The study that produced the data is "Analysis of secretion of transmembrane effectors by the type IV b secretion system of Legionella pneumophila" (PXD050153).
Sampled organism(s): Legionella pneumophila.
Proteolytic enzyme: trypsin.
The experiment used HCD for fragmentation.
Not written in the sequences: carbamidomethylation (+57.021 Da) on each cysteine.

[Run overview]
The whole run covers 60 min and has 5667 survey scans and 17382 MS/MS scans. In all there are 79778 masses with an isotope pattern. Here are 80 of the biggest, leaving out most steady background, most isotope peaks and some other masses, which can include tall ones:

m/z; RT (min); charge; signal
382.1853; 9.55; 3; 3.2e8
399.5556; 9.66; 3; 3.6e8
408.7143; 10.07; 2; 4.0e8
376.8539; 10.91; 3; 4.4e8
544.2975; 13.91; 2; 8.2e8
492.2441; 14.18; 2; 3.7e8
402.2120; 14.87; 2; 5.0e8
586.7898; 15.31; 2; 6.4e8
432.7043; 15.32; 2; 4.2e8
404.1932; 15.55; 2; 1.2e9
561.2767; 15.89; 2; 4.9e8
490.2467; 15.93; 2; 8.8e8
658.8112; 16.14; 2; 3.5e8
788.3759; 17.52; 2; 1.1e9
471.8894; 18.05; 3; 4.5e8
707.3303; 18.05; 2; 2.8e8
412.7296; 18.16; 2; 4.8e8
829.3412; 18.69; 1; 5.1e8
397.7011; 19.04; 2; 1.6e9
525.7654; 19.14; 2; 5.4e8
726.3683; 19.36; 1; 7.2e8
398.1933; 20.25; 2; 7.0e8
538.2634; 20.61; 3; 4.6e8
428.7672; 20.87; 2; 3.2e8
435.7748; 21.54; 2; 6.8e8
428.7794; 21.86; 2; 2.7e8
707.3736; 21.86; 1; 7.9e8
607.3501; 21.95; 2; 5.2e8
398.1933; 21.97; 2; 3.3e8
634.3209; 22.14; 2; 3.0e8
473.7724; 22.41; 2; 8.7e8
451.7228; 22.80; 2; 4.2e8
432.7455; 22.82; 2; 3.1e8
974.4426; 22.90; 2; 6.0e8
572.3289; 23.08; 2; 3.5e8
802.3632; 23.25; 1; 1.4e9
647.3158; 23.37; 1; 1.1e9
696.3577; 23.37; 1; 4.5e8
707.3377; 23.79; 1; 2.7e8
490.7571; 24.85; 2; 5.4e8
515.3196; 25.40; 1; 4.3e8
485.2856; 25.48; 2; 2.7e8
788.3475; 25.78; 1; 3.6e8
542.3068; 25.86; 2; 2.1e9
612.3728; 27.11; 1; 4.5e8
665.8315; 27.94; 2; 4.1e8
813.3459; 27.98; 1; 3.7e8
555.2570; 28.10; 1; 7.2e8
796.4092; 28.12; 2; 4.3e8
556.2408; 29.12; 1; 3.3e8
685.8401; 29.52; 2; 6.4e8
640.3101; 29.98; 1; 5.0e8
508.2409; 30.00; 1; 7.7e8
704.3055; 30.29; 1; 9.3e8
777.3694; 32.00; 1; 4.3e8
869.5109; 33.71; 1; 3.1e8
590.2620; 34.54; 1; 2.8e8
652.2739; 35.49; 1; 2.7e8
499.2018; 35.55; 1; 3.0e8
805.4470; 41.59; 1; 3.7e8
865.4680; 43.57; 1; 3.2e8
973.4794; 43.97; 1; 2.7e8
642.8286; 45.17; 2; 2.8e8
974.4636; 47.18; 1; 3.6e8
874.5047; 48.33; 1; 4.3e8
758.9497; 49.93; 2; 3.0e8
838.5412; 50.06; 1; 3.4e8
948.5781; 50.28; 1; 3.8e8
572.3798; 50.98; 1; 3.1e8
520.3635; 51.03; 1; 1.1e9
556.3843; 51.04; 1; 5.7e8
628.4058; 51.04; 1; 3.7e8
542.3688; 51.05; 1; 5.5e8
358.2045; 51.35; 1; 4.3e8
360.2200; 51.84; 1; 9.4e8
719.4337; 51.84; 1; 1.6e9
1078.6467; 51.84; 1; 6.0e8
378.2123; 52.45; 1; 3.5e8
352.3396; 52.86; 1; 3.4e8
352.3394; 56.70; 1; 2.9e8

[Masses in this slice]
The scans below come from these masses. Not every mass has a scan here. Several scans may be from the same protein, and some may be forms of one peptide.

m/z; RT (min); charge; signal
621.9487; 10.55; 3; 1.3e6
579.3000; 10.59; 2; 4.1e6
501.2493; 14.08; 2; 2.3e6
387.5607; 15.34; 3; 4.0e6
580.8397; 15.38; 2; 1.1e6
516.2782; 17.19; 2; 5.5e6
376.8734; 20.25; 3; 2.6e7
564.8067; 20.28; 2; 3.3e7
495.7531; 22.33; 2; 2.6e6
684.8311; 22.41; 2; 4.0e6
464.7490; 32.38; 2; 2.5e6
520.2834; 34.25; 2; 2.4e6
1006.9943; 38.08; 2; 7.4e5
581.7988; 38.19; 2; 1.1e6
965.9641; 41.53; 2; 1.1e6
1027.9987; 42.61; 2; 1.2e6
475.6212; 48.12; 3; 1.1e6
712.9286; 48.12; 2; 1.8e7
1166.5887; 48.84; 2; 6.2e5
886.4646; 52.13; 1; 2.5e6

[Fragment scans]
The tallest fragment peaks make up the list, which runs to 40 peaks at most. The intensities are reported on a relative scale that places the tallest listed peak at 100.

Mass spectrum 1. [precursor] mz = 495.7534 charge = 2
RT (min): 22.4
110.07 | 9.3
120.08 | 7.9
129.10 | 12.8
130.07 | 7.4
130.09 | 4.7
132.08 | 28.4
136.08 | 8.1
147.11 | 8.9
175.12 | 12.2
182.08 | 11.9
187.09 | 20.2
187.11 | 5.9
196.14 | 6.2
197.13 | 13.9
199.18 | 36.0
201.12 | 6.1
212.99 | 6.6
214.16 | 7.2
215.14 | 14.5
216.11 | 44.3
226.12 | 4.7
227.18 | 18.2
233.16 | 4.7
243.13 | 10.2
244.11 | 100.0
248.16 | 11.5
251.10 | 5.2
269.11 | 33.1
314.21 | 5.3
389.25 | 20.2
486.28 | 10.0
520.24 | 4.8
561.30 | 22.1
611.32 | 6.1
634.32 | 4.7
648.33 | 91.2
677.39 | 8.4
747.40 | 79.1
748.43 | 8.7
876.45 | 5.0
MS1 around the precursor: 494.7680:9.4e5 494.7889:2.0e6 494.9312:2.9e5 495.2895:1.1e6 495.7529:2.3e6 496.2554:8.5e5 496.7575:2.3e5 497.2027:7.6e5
Assignment: GWVSGDITR [99%]
Protein: SURF1-like protein (JBJ86_08900, A0AAN5T0U8)
Matched peaks: 175.12 is y1, 389.25 is y3, 561.30 is y5, 648.33 is y6, 747.40 is y7, 244.11 is b2, 216.11 is a2, 187.11 is int VS, 197.13 is int IT-H2O, 215.14 is int IT

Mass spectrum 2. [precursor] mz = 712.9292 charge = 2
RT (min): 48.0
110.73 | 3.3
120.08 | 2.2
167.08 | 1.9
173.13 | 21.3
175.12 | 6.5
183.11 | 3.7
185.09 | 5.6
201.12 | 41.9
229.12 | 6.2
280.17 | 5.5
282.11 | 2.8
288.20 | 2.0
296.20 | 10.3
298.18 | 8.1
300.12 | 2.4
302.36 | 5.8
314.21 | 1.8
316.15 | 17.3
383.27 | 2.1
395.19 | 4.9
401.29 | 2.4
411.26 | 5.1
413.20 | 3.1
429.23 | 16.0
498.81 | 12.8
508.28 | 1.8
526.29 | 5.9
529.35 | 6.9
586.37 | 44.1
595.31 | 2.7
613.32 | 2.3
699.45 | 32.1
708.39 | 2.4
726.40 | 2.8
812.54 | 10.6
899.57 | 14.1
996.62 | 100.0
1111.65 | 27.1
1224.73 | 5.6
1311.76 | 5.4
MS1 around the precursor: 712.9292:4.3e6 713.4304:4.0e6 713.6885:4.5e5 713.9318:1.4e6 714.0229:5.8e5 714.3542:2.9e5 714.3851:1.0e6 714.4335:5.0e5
Assignment: ISIDPSLLGGALIR [99%]
Protein: ATP synthase subunit delta (atpH, Q5ZR98)
Matched peaks: 175.12 is y1, 288.20 is y2, 401.29 is y3, 529.35 is y5, 586.37 is y6, 699.45 is y7, 812.54 is y8, 899.57 is y9, 996.62 is y10, 498.81 is y10++, 1111.65 is y11, 1224.73 is y12, 1311.76 is y13, 201.12 is b2, 314.21 is b3, 429.23 is b4, 526.29 is b5, 613.32 is b6, 726.40 is b7, 183.11 is b2-H2O, 296.20 is b3-H2O, 508.28 is b5-H2O, 595.31 is b6-H2O, 708.39 is b7-H2O, 173.13 is a2, 167.08 is int PS-H2O, 185.09 is int PS, 229.12 is int ID, 280.17 is int PSL-H2O, 282.11 is int DPS-H2O, 298.18 is int PSL, 300.12 is int DPS, 316.15 is int SID, 411.26 is int PSLL, 413.20 is int SIDP

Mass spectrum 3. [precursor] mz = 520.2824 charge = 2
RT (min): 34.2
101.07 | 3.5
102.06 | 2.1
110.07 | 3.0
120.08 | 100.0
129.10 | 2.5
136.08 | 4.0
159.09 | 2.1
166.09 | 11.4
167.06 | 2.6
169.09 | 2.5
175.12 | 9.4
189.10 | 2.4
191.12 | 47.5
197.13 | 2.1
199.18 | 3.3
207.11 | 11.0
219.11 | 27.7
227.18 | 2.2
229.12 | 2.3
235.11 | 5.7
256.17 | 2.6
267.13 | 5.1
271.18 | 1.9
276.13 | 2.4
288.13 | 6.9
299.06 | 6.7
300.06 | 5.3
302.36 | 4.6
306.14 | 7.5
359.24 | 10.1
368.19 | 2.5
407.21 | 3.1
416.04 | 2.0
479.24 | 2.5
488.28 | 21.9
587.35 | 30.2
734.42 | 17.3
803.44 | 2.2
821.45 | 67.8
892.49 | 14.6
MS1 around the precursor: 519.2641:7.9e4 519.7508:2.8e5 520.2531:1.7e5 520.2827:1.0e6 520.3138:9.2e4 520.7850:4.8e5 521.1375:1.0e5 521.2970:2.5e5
Assignment: FASFVEAIR [99%]
Protein: SdbC (sdbC, Q6RCR5)
Matched peaks: 175.12 is y1, 359.24 is y3, 488.28 is y4, 587.35 is y5, 734.42 is y6, 821.45 is y7, 892.49 is y8, 219.11 is b2, 306.14 is b3, 271.18 is y2-NH3, 803.44 is y7-H2O, 288.13 is b3-H2O, 191.12 is a2, 207.11 is int SF-CO, 229.12 is int VE, 235.11 is int SF, 102.06 is Imm-E, 120.08 is Imm-F

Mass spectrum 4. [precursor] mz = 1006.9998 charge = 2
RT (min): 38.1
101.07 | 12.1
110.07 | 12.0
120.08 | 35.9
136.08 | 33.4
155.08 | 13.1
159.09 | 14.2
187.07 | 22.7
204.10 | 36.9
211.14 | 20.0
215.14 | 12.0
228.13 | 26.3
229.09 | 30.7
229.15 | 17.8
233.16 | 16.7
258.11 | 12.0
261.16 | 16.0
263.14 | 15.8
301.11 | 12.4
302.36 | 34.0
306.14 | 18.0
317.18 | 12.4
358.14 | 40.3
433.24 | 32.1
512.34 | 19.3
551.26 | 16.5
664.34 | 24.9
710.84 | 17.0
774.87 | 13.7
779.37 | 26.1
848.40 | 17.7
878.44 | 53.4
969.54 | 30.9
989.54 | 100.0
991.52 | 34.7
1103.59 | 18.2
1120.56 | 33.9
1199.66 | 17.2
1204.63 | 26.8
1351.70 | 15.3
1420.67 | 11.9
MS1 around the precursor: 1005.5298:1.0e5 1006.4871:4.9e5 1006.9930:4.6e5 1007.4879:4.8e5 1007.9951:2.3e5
Assignment: no peptide assigned

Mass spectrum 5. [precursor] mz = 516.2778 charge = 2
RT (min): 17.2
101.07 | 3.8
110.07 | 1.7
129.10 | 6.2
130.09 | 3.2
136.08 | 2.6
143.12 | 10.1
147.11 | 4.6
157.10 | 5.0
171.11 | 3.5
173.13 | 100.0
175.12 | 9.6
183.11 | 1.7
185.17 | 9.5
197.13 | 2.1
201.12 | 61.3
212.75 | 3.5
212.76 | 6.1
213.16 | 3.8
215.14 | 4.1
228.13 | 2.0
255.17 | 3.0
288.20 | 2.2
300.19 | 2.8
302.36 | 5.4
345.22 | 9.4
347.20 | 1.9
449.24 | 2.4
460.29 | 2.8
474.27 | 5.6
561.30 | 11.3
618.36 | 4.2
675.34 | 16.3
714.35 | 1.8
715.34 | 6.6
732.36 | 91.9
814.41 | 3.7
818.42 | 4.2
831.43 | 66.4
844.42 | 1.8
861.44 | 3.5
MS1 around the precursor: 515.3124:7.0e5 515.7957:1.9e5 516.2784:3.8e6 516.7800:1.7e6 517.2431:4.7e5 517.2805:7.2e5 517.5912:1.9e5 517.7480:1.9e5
Assignment: SLVGNSEGIR [99%]
Protein: Transcriptional regulator FleQ (fleQ, Q5ZX79)
Matched peaks: 175.12 is y1, 288.20 is y2, 345.22 is y3, 474.27 is y4, 561.30 is y5, 675.34 is y6, 732.36 is y7, 831.43 is y8, 201.12 is b2, 300.19 is b3, 714.35 is y7-H2O, 715.34 is y7-NH3, 814.41 is y8-NH3, 183.11 is b2-H2O, 173.13 is a2, 129.10 is int VG-CO, 143.12 is int GI-CO, 157.10 is int VG, 171.11 is int GI, 185.17 is int LV-CO, 213.16 is int LV

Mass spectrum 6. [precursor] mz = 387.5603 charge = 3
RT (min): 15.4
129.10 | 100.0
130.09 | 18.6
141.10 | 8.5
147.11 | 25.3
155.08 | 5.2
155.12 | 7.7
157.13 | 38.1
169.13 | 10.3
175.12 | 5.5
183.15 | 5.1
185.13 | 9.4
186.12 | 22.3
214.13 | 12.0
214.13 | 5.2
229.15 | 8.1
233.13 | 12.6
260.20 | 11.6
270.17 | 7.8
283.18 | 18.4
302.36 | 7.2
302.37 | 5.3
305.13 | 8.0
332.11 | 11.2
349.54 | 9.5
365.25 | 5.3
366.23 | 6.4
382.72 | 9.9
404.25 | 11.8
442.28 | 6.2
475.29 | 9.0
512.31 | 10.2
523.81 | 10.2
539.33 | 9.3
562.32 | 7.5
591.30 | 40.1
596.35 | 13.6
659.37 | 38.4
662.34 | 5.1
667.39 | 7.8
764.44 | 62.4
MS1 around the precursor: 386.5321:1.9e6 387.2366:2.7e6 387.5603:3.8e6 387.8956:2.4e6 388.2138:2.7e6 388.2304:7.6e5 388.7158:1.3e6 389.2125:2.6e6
Assignment: M(+15.99)LLKPSAGSIK [90%]
Protein: ATP-binding cassette domain-containing protein (JBJ86_09740, A0AAN5T110)
Matched peaks: 147.11 is y1, 260.20 is y2, 404.25 is y4, 475.29 is y5, 562.32 is y6, 659.37 is y7, 129.10 is y1-H2O, 130.09 is y1-NH3, 233.13 is a2, 366.23 is p-CH4SO+++

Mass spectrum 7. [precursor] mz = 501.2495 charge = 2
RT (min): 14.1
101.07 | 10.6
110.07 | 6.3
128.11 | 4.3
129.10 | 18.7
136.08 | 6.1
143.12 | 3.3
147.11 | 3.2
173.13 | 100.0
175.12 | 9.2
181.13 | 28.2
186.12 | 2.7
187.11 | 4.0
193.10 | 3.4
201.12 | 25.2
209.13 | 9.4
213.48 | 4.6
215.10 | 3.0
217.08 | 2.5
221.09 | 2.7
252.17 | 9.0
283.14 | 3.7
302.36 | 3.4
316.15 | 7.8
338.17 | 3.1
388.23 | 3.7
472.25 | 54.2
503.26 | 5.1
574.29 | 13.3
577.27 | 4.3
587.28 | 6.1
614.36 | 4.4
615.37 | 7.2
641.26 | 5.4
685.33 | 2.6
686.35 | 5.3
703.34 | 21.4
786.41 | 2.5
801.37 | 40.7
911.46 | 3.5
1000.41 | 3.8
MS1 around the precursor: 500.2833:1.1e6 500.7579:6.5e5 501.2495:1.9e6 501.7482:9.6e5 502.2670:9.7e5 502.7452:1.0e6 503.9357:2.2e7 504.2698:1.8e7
Assignment: TVDVDPAER [98%]
Protein: Phosphoenolpyruvate synthase (ppsA, A0A4T1E0E5)
Matched peaks: 175.12 is y1, 472.25 is y4, 587.28 is y5, 686.35 is y6, 801.37 is y7, 201.12 is b2, 316.15 is b3, 173.13 is a2, 187.11 is int VD-CO, 215.10 is int VD

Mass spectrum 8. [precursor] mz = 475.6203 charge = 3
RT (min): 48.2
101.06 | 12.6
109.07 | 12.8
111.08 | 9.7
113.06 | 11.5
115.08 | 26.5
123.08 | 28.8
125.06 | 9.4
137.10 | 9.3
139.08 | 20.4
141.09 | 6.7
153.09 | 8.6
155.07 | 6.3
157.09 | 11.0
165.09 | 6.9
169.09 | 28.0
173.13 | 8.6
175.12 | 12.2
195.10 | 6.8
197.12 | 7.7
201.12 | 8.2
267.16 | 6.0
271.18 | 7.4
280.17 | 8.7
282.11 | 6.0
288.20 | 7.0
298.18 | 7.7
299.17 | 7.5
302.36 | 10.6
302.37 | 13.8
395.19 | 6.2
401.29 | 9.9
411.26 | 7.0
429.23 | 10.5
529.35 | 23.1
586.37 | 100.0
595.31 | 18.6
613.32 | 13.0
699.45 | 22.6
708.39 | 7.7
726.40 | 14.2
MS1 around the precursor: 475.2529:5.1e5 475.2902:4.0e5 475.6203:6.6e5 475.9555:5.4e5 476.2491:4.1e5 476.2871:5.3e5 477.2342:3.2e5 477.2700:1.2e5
Same neutral mass as scan 2, in a different charge state and at about the same time. Recurring here: that scan's b6, b7, y1, y2, y3, y5, y6 and y7.
Assignment: ISIDPSLLGGALIR [99%]
Protein: ATP synthase subunit delta (atpH, Q5ZR98)
Matched peaks: 175.12 is y1, 288.20 is y2, 401.29 is y3, 529.35 is y5, 586.37 is y6, 699.45 is y7, 201.12 is b2, 429.23 is b4, 613.32 is b6, 726.40 is b7, 271.18 is y2-NH3, 595.31 is b6-H2O, 708.39 is b7-H2O, 173.13 is a2, 280.17 is int PSL-H2O, 298.18 is int PSL, 299.17 is int LGGA, 411.26 is int PSLL

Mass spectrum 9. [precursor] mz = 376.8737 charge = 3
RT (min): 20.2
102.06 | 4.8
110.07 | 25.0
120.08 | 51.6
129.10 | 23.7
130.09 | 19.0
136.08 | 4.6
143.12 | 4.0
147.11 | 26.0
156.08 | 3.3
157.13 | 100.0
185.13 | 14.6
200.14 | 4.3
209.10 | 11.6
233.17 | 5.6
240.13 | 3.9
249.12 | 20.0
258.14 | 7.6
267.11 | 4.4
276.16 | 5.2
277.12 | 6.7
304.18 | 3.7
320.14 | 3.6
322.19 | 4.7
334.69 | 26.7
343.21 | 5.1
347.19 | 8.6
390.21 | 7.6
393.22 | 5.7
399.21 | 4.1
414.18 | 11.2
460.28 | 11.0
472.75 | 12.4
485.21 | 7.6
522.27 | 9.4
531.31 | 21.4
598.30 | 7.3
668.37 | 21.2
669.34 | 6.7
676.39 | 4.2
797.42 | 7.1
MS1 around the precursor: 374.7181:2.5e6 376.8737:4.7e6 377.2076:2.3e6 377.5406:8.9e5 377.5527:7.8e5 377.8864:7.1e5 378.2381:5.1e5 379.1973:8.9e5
Assignment: AIFEHALAEK [99%]
Protein: ATP synthase subunit delta (atpH, Q5ZR98)
Matched peaks: 147.11 is y1, 276.16 is y2, 347.19 is y3, 460.28 is y4, 531.31 is y5, 668.37 is y6, 334.69 is y6++, 797.42 is y7, 399.21 is y7++, 472.75 is y8++, 185.13 is b2, 598.30 is b5, 669.34 is b6, 129.10 is y1-H2O, 130.09 is y1-NH3, 258.14 is y2-H2O, 390.21 is y7-H2O++, 157.13 is a2, 209.10 is int HA, 249.12 is int FE-CO, 267.11 is int EH, 277.12 is int FE, 322.19 is int HAL, 393.22 is int HALA, 414.18 is int FEH, 485.21 is int FEHA, 102.06 is Imm-E, 110.07 is Imm-H, 120.08 is Imm-F

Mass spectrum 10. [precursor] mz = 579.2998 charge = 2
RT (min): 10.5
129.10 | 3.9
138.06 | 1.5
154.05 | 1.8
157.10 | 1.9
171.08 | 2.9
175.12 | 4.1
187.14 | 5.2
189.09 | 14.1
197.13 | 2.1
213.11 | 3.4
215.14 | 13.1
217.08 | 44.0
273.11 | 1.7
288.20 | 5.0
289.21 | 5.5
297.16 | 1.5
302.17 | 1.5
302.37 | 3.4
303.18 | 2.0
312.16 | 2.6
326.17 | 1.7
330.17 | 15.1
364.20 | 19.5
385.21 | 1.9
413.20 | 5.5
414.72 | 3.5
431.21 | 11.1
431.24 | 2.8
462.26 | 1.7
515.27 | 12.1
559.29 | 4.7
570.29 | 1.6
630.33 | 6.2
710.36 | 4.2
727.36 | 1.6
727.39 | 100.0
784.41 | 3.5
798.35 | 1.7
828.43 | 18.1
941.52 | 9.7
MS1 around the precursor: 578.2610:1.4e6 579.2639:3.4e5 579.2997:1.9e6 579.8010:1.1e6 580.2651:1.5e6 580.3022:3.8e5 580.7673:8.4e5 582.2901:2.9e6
Assignment: SELTPAQQQR [99%]
Protein: ATP synthase subunit delta (atpH, Q5ZR98)
Matched peaks: 175.12 is y1, 303.18 is y2, 431.24 is y3, 559.29 is y4, 630.33 is y5, 727.39 is y6, 364.20 is y6++, 828.43 is y7, 414.72 is y7++, 941.52 is y8, 217.08 is b2, 330.17 is b3, 431.21 is b4, 727.36 is b7, 710.36 is y6-NH3, 462.26 is y8-H2O++, 312.16 is b3-H2O, 413.20 is b4-H2O, 189.09 is a2, 302.17 is a3, 570.29 is p-H2O++, 187.14 is int LT-CO, 197.13 is int LT-H2O, 215.14 is int LT, 297.16 is int PAQ

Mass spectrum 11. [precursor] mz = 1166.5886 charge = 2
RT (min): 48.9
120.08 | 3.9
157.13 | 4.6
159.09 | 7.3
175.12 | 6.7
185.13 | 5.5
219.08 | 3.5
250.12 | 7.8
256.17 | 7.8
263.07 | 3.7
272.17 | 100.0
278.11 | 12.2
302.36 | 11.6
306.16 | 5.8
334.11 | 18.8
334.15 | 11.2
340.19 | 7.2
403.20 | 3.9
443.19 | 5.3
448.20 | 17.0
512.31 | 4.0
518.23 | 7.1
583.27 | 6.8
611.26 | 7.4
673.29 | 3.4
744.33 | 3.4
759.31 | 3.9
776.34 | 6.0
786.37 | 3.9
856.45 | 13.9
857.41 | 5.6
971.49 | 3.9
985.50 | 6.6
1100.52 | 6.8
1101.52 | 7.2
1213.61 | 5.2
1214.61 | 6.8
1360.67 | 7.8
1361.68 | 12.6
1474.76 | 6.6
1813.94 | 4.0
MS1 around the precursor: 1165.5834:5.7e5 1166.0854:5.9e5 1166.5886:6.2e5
Assignment: AIAM(+15.99)DPELLFLDEPTTGLDPR isolated at M+2 [99%]
Protein: ATP-binding cassette domain-containing protein (JBJ86_09740, A0AAN5T110)
Matched peaks: 175.12 is y1, 272.17 is y2, 856.45 is y8, 985.50 is y9, 1100.52 is y10, 1213.61 is y11, 1360.67 is y12, 185.13 is b2, 256.17 is b3, 403.20 is b4, 518.23 is b5, 744.33 is b7, 857.41 is b8, 157.13 is a2, 219.08 is int AM(+15.99), 263.07 is int M(+15.99)D, 334.11 is int AM(+15.99)D, 340.19 is int PEL, 120.08 is Imm-F, 1101.52 is y10 13C, 1214.61 is y11 13C, 1361.68 is y12 13C

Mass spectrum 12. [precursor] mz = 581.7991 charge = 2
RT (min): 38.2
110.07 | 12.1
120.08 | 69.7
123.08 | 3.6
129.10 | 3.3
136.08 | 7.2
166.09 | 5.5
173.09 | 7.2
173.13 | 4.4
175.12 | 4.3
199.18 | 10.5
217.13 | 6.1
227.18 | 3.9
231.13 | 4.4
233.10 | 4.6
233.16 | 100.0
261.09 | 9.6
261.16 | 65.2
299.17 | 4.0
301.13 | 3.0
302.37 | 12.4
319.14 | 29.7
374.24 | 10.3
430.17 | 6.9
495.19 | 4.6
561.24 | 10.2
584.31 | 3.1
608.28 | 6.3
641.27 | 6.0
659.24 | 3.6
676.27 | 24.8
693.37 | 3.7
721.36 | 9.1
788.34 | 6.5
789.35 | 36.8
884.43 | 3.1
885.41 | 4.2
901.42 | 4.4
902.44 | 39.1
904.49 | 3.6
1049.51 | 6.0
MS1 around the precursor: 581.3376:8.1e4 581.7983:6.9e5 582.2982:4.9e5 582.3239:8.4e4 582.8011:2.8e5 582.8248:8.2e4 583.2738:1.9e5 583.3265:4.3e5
Assignment: LFLLDNQHY [99%]
Protein: SURF1-like protein (JBJ86_08900, A0AAN5T0U8)
Matched peaks: 319.14 is y2, 561.24 is y4, 676.27 is y5, 789.35 is y6, 902.44 is y7, 1049.51 is y8, 261.16 is b2, 374.24 is b3, 301.13 is y2-H2O, 430.17 is y3-NH3, 659.24 is y5-NH3, 884.43 is y7-H2O, 885.41 is y7-NH3, 233.16 is a2, 199.18 is int LL-CO, 227.18 is int LL, 495.19 is int DNQH, 110.07 is Imm-H, 120.08 is Imm-F, 136.08 is Imm-Y

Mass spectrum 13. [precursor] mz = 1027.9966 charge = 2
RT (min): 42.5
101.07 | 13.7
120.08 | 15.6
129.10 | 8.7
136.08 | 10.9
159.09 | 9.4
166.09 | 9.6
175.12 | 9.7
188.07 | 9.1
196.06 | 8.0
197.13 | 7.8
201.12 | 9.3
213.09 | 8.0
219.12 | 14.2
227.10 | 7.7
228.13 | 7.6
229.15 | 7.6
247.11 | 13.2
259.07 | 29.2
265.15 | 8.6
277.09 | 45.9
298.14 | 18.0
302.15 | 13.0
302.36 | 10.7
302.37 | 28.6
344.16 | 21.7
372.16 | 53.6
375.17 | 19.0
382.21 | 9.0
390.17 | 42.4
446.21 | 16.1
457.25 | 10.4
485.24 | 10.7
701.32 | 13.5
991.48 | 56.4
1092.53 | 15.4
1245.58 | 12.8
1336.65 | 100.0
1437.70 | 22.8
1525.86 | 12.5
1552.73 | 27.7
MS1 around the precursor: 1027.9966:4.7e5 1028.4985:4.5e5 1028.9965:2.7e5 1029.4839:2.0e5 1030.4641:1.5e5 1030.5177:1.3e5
Assignment: EM(+15.99)IIDTPFTPEFEQSVR [99%]
Protein: Phosphoenolpyruvate synthase (ppsA, A0A4T1E0E5)
Matched peaks: 175.12 is y1, 991.48 is y8, 1092.53 is y9, 1336.65 is y11, 1437.70 is y12, 1552.73 is y13, 277.09 is b2, 390.17 is b3, 213.09 is b2-CH4SO, 259.07 is b2-H2O, 372.16 is b3-H2O, 485.24 is b4-H2O, 701.32 is b6-H2O, 227.10 is int PE, 101.07 is Imm-Q, 120.08 is Imm-F

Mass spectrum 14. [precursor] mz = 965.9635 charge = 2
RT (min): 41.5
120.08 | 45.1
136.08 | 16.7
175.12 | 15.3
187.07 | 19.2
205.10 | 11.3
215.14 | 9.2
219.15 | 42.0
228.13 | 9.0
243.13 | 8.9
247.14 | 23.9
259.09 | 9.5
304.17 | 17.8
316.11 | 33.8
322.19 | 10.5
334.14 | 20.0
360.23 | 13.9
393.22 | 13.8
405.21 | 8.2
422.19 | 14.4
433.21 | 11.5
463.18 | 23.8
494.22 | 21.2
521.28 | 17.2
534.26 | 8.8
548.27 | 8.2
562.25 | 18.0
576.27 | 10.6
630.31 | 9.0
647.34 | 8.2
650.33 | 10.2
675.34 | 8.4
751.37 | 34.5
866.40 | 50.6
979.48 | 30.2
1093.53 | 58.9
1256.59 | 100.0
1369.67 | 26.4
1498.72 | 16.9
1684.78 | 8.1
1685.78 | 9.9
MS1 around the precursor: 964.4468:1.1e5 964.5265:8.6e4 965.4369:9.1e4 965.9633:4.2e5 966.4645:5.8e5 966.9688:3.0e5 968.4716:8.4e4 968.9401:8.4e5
Assignment: VFGEEIYNLDTEQAFR [99%]
Protein: ATP-binding cassette domain-containing protein (JBJ86_09740, A0AAN5T110)
Matched peaks: 175.12 is y1, 322.19 is y2, 393.22 is y3, 521.28 is y4, 650.33 is y5, 751.37 is y6, 866.40 is y7, 979.48 is y8, 1093.53 is y9, 1256.59 is y10, 1369.67 is y11, 1498.72 is y12, 1684.78 is y14, 247.14 is b2, 304.17 is b3, 433.21 is b4, 562.25 is b5, 675.34 is b6, 219.15 is a2, 405.21 is a4, 534.26 is a5, 647.34 is a6, 187.07 is int GE, 205.10 is int FG, 215.14 is int EI-CO, 228.13 is int NL, 243.13 is int EI, 259.09 is int EE, 316.11 is int GEE, 334.14 is int FGE, 463.18 is int FGEE, 120.08 is Imm-F, 136.08 is Imm-Y, 1685.78 is y14 13C

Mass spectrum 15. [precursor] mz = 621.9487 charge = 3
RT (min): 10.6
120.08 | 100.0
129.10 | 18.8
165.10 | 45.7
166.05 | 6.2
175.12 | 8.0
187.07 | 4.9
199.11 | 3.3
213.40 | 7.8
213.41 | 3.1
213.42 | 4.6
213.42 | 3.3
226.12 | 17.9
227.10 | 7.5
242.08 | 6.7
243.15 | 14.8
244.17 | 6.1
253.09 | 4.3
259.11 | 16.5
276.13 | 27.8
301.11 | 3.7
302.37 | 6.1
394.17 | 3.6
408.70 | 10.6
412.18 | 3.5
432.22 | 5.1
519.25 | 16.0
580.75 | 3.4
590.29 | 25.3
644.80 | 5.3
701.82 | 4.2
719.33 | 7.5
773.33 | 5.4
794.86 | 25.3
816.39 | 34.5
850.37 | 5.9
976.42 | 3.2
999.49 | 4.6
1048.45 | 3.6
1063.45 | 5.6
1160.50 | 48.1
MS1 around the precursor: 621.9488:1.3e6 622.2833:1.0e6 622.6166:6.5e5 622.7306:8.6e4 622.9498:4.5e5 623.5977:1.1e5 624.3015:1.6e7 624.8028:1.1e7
Assignment: FQGENKPSCPEASGAER [99%]
Protein: Transcriptional regulator FleQ (fleQ, Q5ZX79)
Matched peaks: 175.12 is y1, 432.22 is y4, 519.25 is y5, 590.29 is y6, 719.33 is y7, 816.39 is y8, 408.70 is y8++, 976.42 is y9, 1063.45 is y10, 1160.50 is y11, 580.75 is y11++, 644.80 is y12++, 701.82 is y13++, 794.86 is y15++, 276.13 is b2, 1048.45 is b9, 850.37 is y16-NH3++, 259.11 is b2-NH3, 187.07 is int GE, 199.11 is int PE-CO, 227.10 is int PE, 243.15 is int NK, 301.11 is int GEN, 120.08 is Imm-F

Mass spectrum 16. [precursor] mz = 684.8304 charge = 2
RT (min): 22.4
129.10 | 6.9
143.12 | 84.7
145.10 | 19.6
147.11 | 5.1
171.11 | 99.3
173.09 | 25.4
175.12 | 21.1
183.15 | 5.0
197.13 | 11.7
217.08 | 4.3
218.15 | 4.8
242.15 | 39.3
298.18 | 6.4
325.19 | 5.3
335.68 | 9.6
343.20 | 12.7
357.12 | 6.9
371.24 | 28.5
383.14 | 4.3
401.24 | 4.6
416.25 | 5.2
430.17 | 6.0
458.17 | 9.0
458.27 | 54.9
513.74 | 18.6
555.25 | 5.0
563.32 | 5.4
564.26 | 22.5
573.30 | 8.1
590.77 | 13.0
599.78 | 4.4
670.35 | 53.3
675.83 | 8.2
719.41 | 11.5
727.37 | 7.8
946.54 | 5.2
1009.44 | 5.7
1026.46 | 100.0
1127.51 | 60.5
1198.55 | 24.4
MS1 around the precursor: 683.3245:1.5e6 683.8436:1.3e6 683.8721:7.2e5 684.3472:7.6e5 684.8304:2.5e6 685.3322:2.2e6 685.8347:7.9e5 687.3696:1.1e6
Assignment: no peptide assigned

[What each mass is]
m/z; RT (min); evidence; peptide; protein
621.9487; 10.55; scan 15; FQGENKPSCPEASGAER; fleQ
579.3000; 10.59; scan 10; SELTPAQQQR; atpH
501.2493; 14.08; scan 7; TVDVDPAER; ppsA
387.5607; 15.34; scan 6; M(+15.99)LLKPSAGSIK; ATP-binding cassette domain-containing protein (A0AAN5T110)
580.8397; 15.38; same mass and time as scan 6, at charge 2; M(+15.99)LLKPSAGSIK; ATP-binding cassette domain-containing protein (A0AAN5T110)
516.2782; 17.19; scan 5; SLVGNSEGIR; fleQ
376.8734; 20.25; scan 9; AIFEHALAEK; atpH
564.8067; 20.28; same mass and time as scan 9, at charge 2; AIFEHALAEK; atpH
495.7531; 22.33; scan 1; GWVSGDITR; SURF1-like protein (A0AAN5T0U8)
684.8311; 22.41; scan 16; no label; -
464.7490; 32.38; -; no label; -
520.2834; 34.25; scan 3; FASFVEAIR; sdbC
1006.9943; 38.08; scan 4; no label; -
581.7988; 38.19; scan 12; LFLLDNQHY; SURF1-like protein (A0AAN5T0U8)
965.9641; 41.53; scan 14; VFGEEIYNLDTEQAFR; ATP-binding cassette domain-containing protein (A0AAN5T110)
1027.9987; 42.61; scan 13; EM(+15.99)IIDTPFTPEFEQSVR; ppsA
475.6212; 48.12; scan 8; ISIDPSLLGGALIR; atpH
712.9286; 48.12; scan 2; ISIDPSLLGGALIR; atpH
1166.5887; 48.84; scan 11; AIAM(+15.99)DPELLFLDEPTTGLDPR isolated at M+2; ATP-binding cassette domain-containing protein (A0AAN5T110)
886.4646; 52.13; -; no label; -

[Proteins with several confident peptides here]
- Scans 1 and 12: 2 peptides of SURF1-like protein (JBJ86_08900, A0AAN5T0U8). These scans cover residues 83-91 and 116-124 of its 242 residues.
- Scans 2, 8, 9 and 10: 3 peptides of ATP synthase subunit delta (atpH, Q5ZR98). These scans cover residues 14-23, 118-127 and 144-157 of its 180 residues.
- Scans 5 and 15: 2 peptides of Transcriptional regulator FleQ (fleQ, Q5ZX79). These scans cover residues 136-145 and 381-397 of its 471 residues.
- Scans 6, 11 and 14: 3 peptides of ATP-binding cassette domain-containing protein (JBJ86_09740, A0AAN5T110). These scans cover residues 53-79 and 156-176 of its 245 residues.
- Scans 7 and 13: 2 peptides of Phosphoenolpyruvate synthase (ppsA, A0A4T1E0E5). These scans cover residues 90-106 and 280-288 of its 795 residues.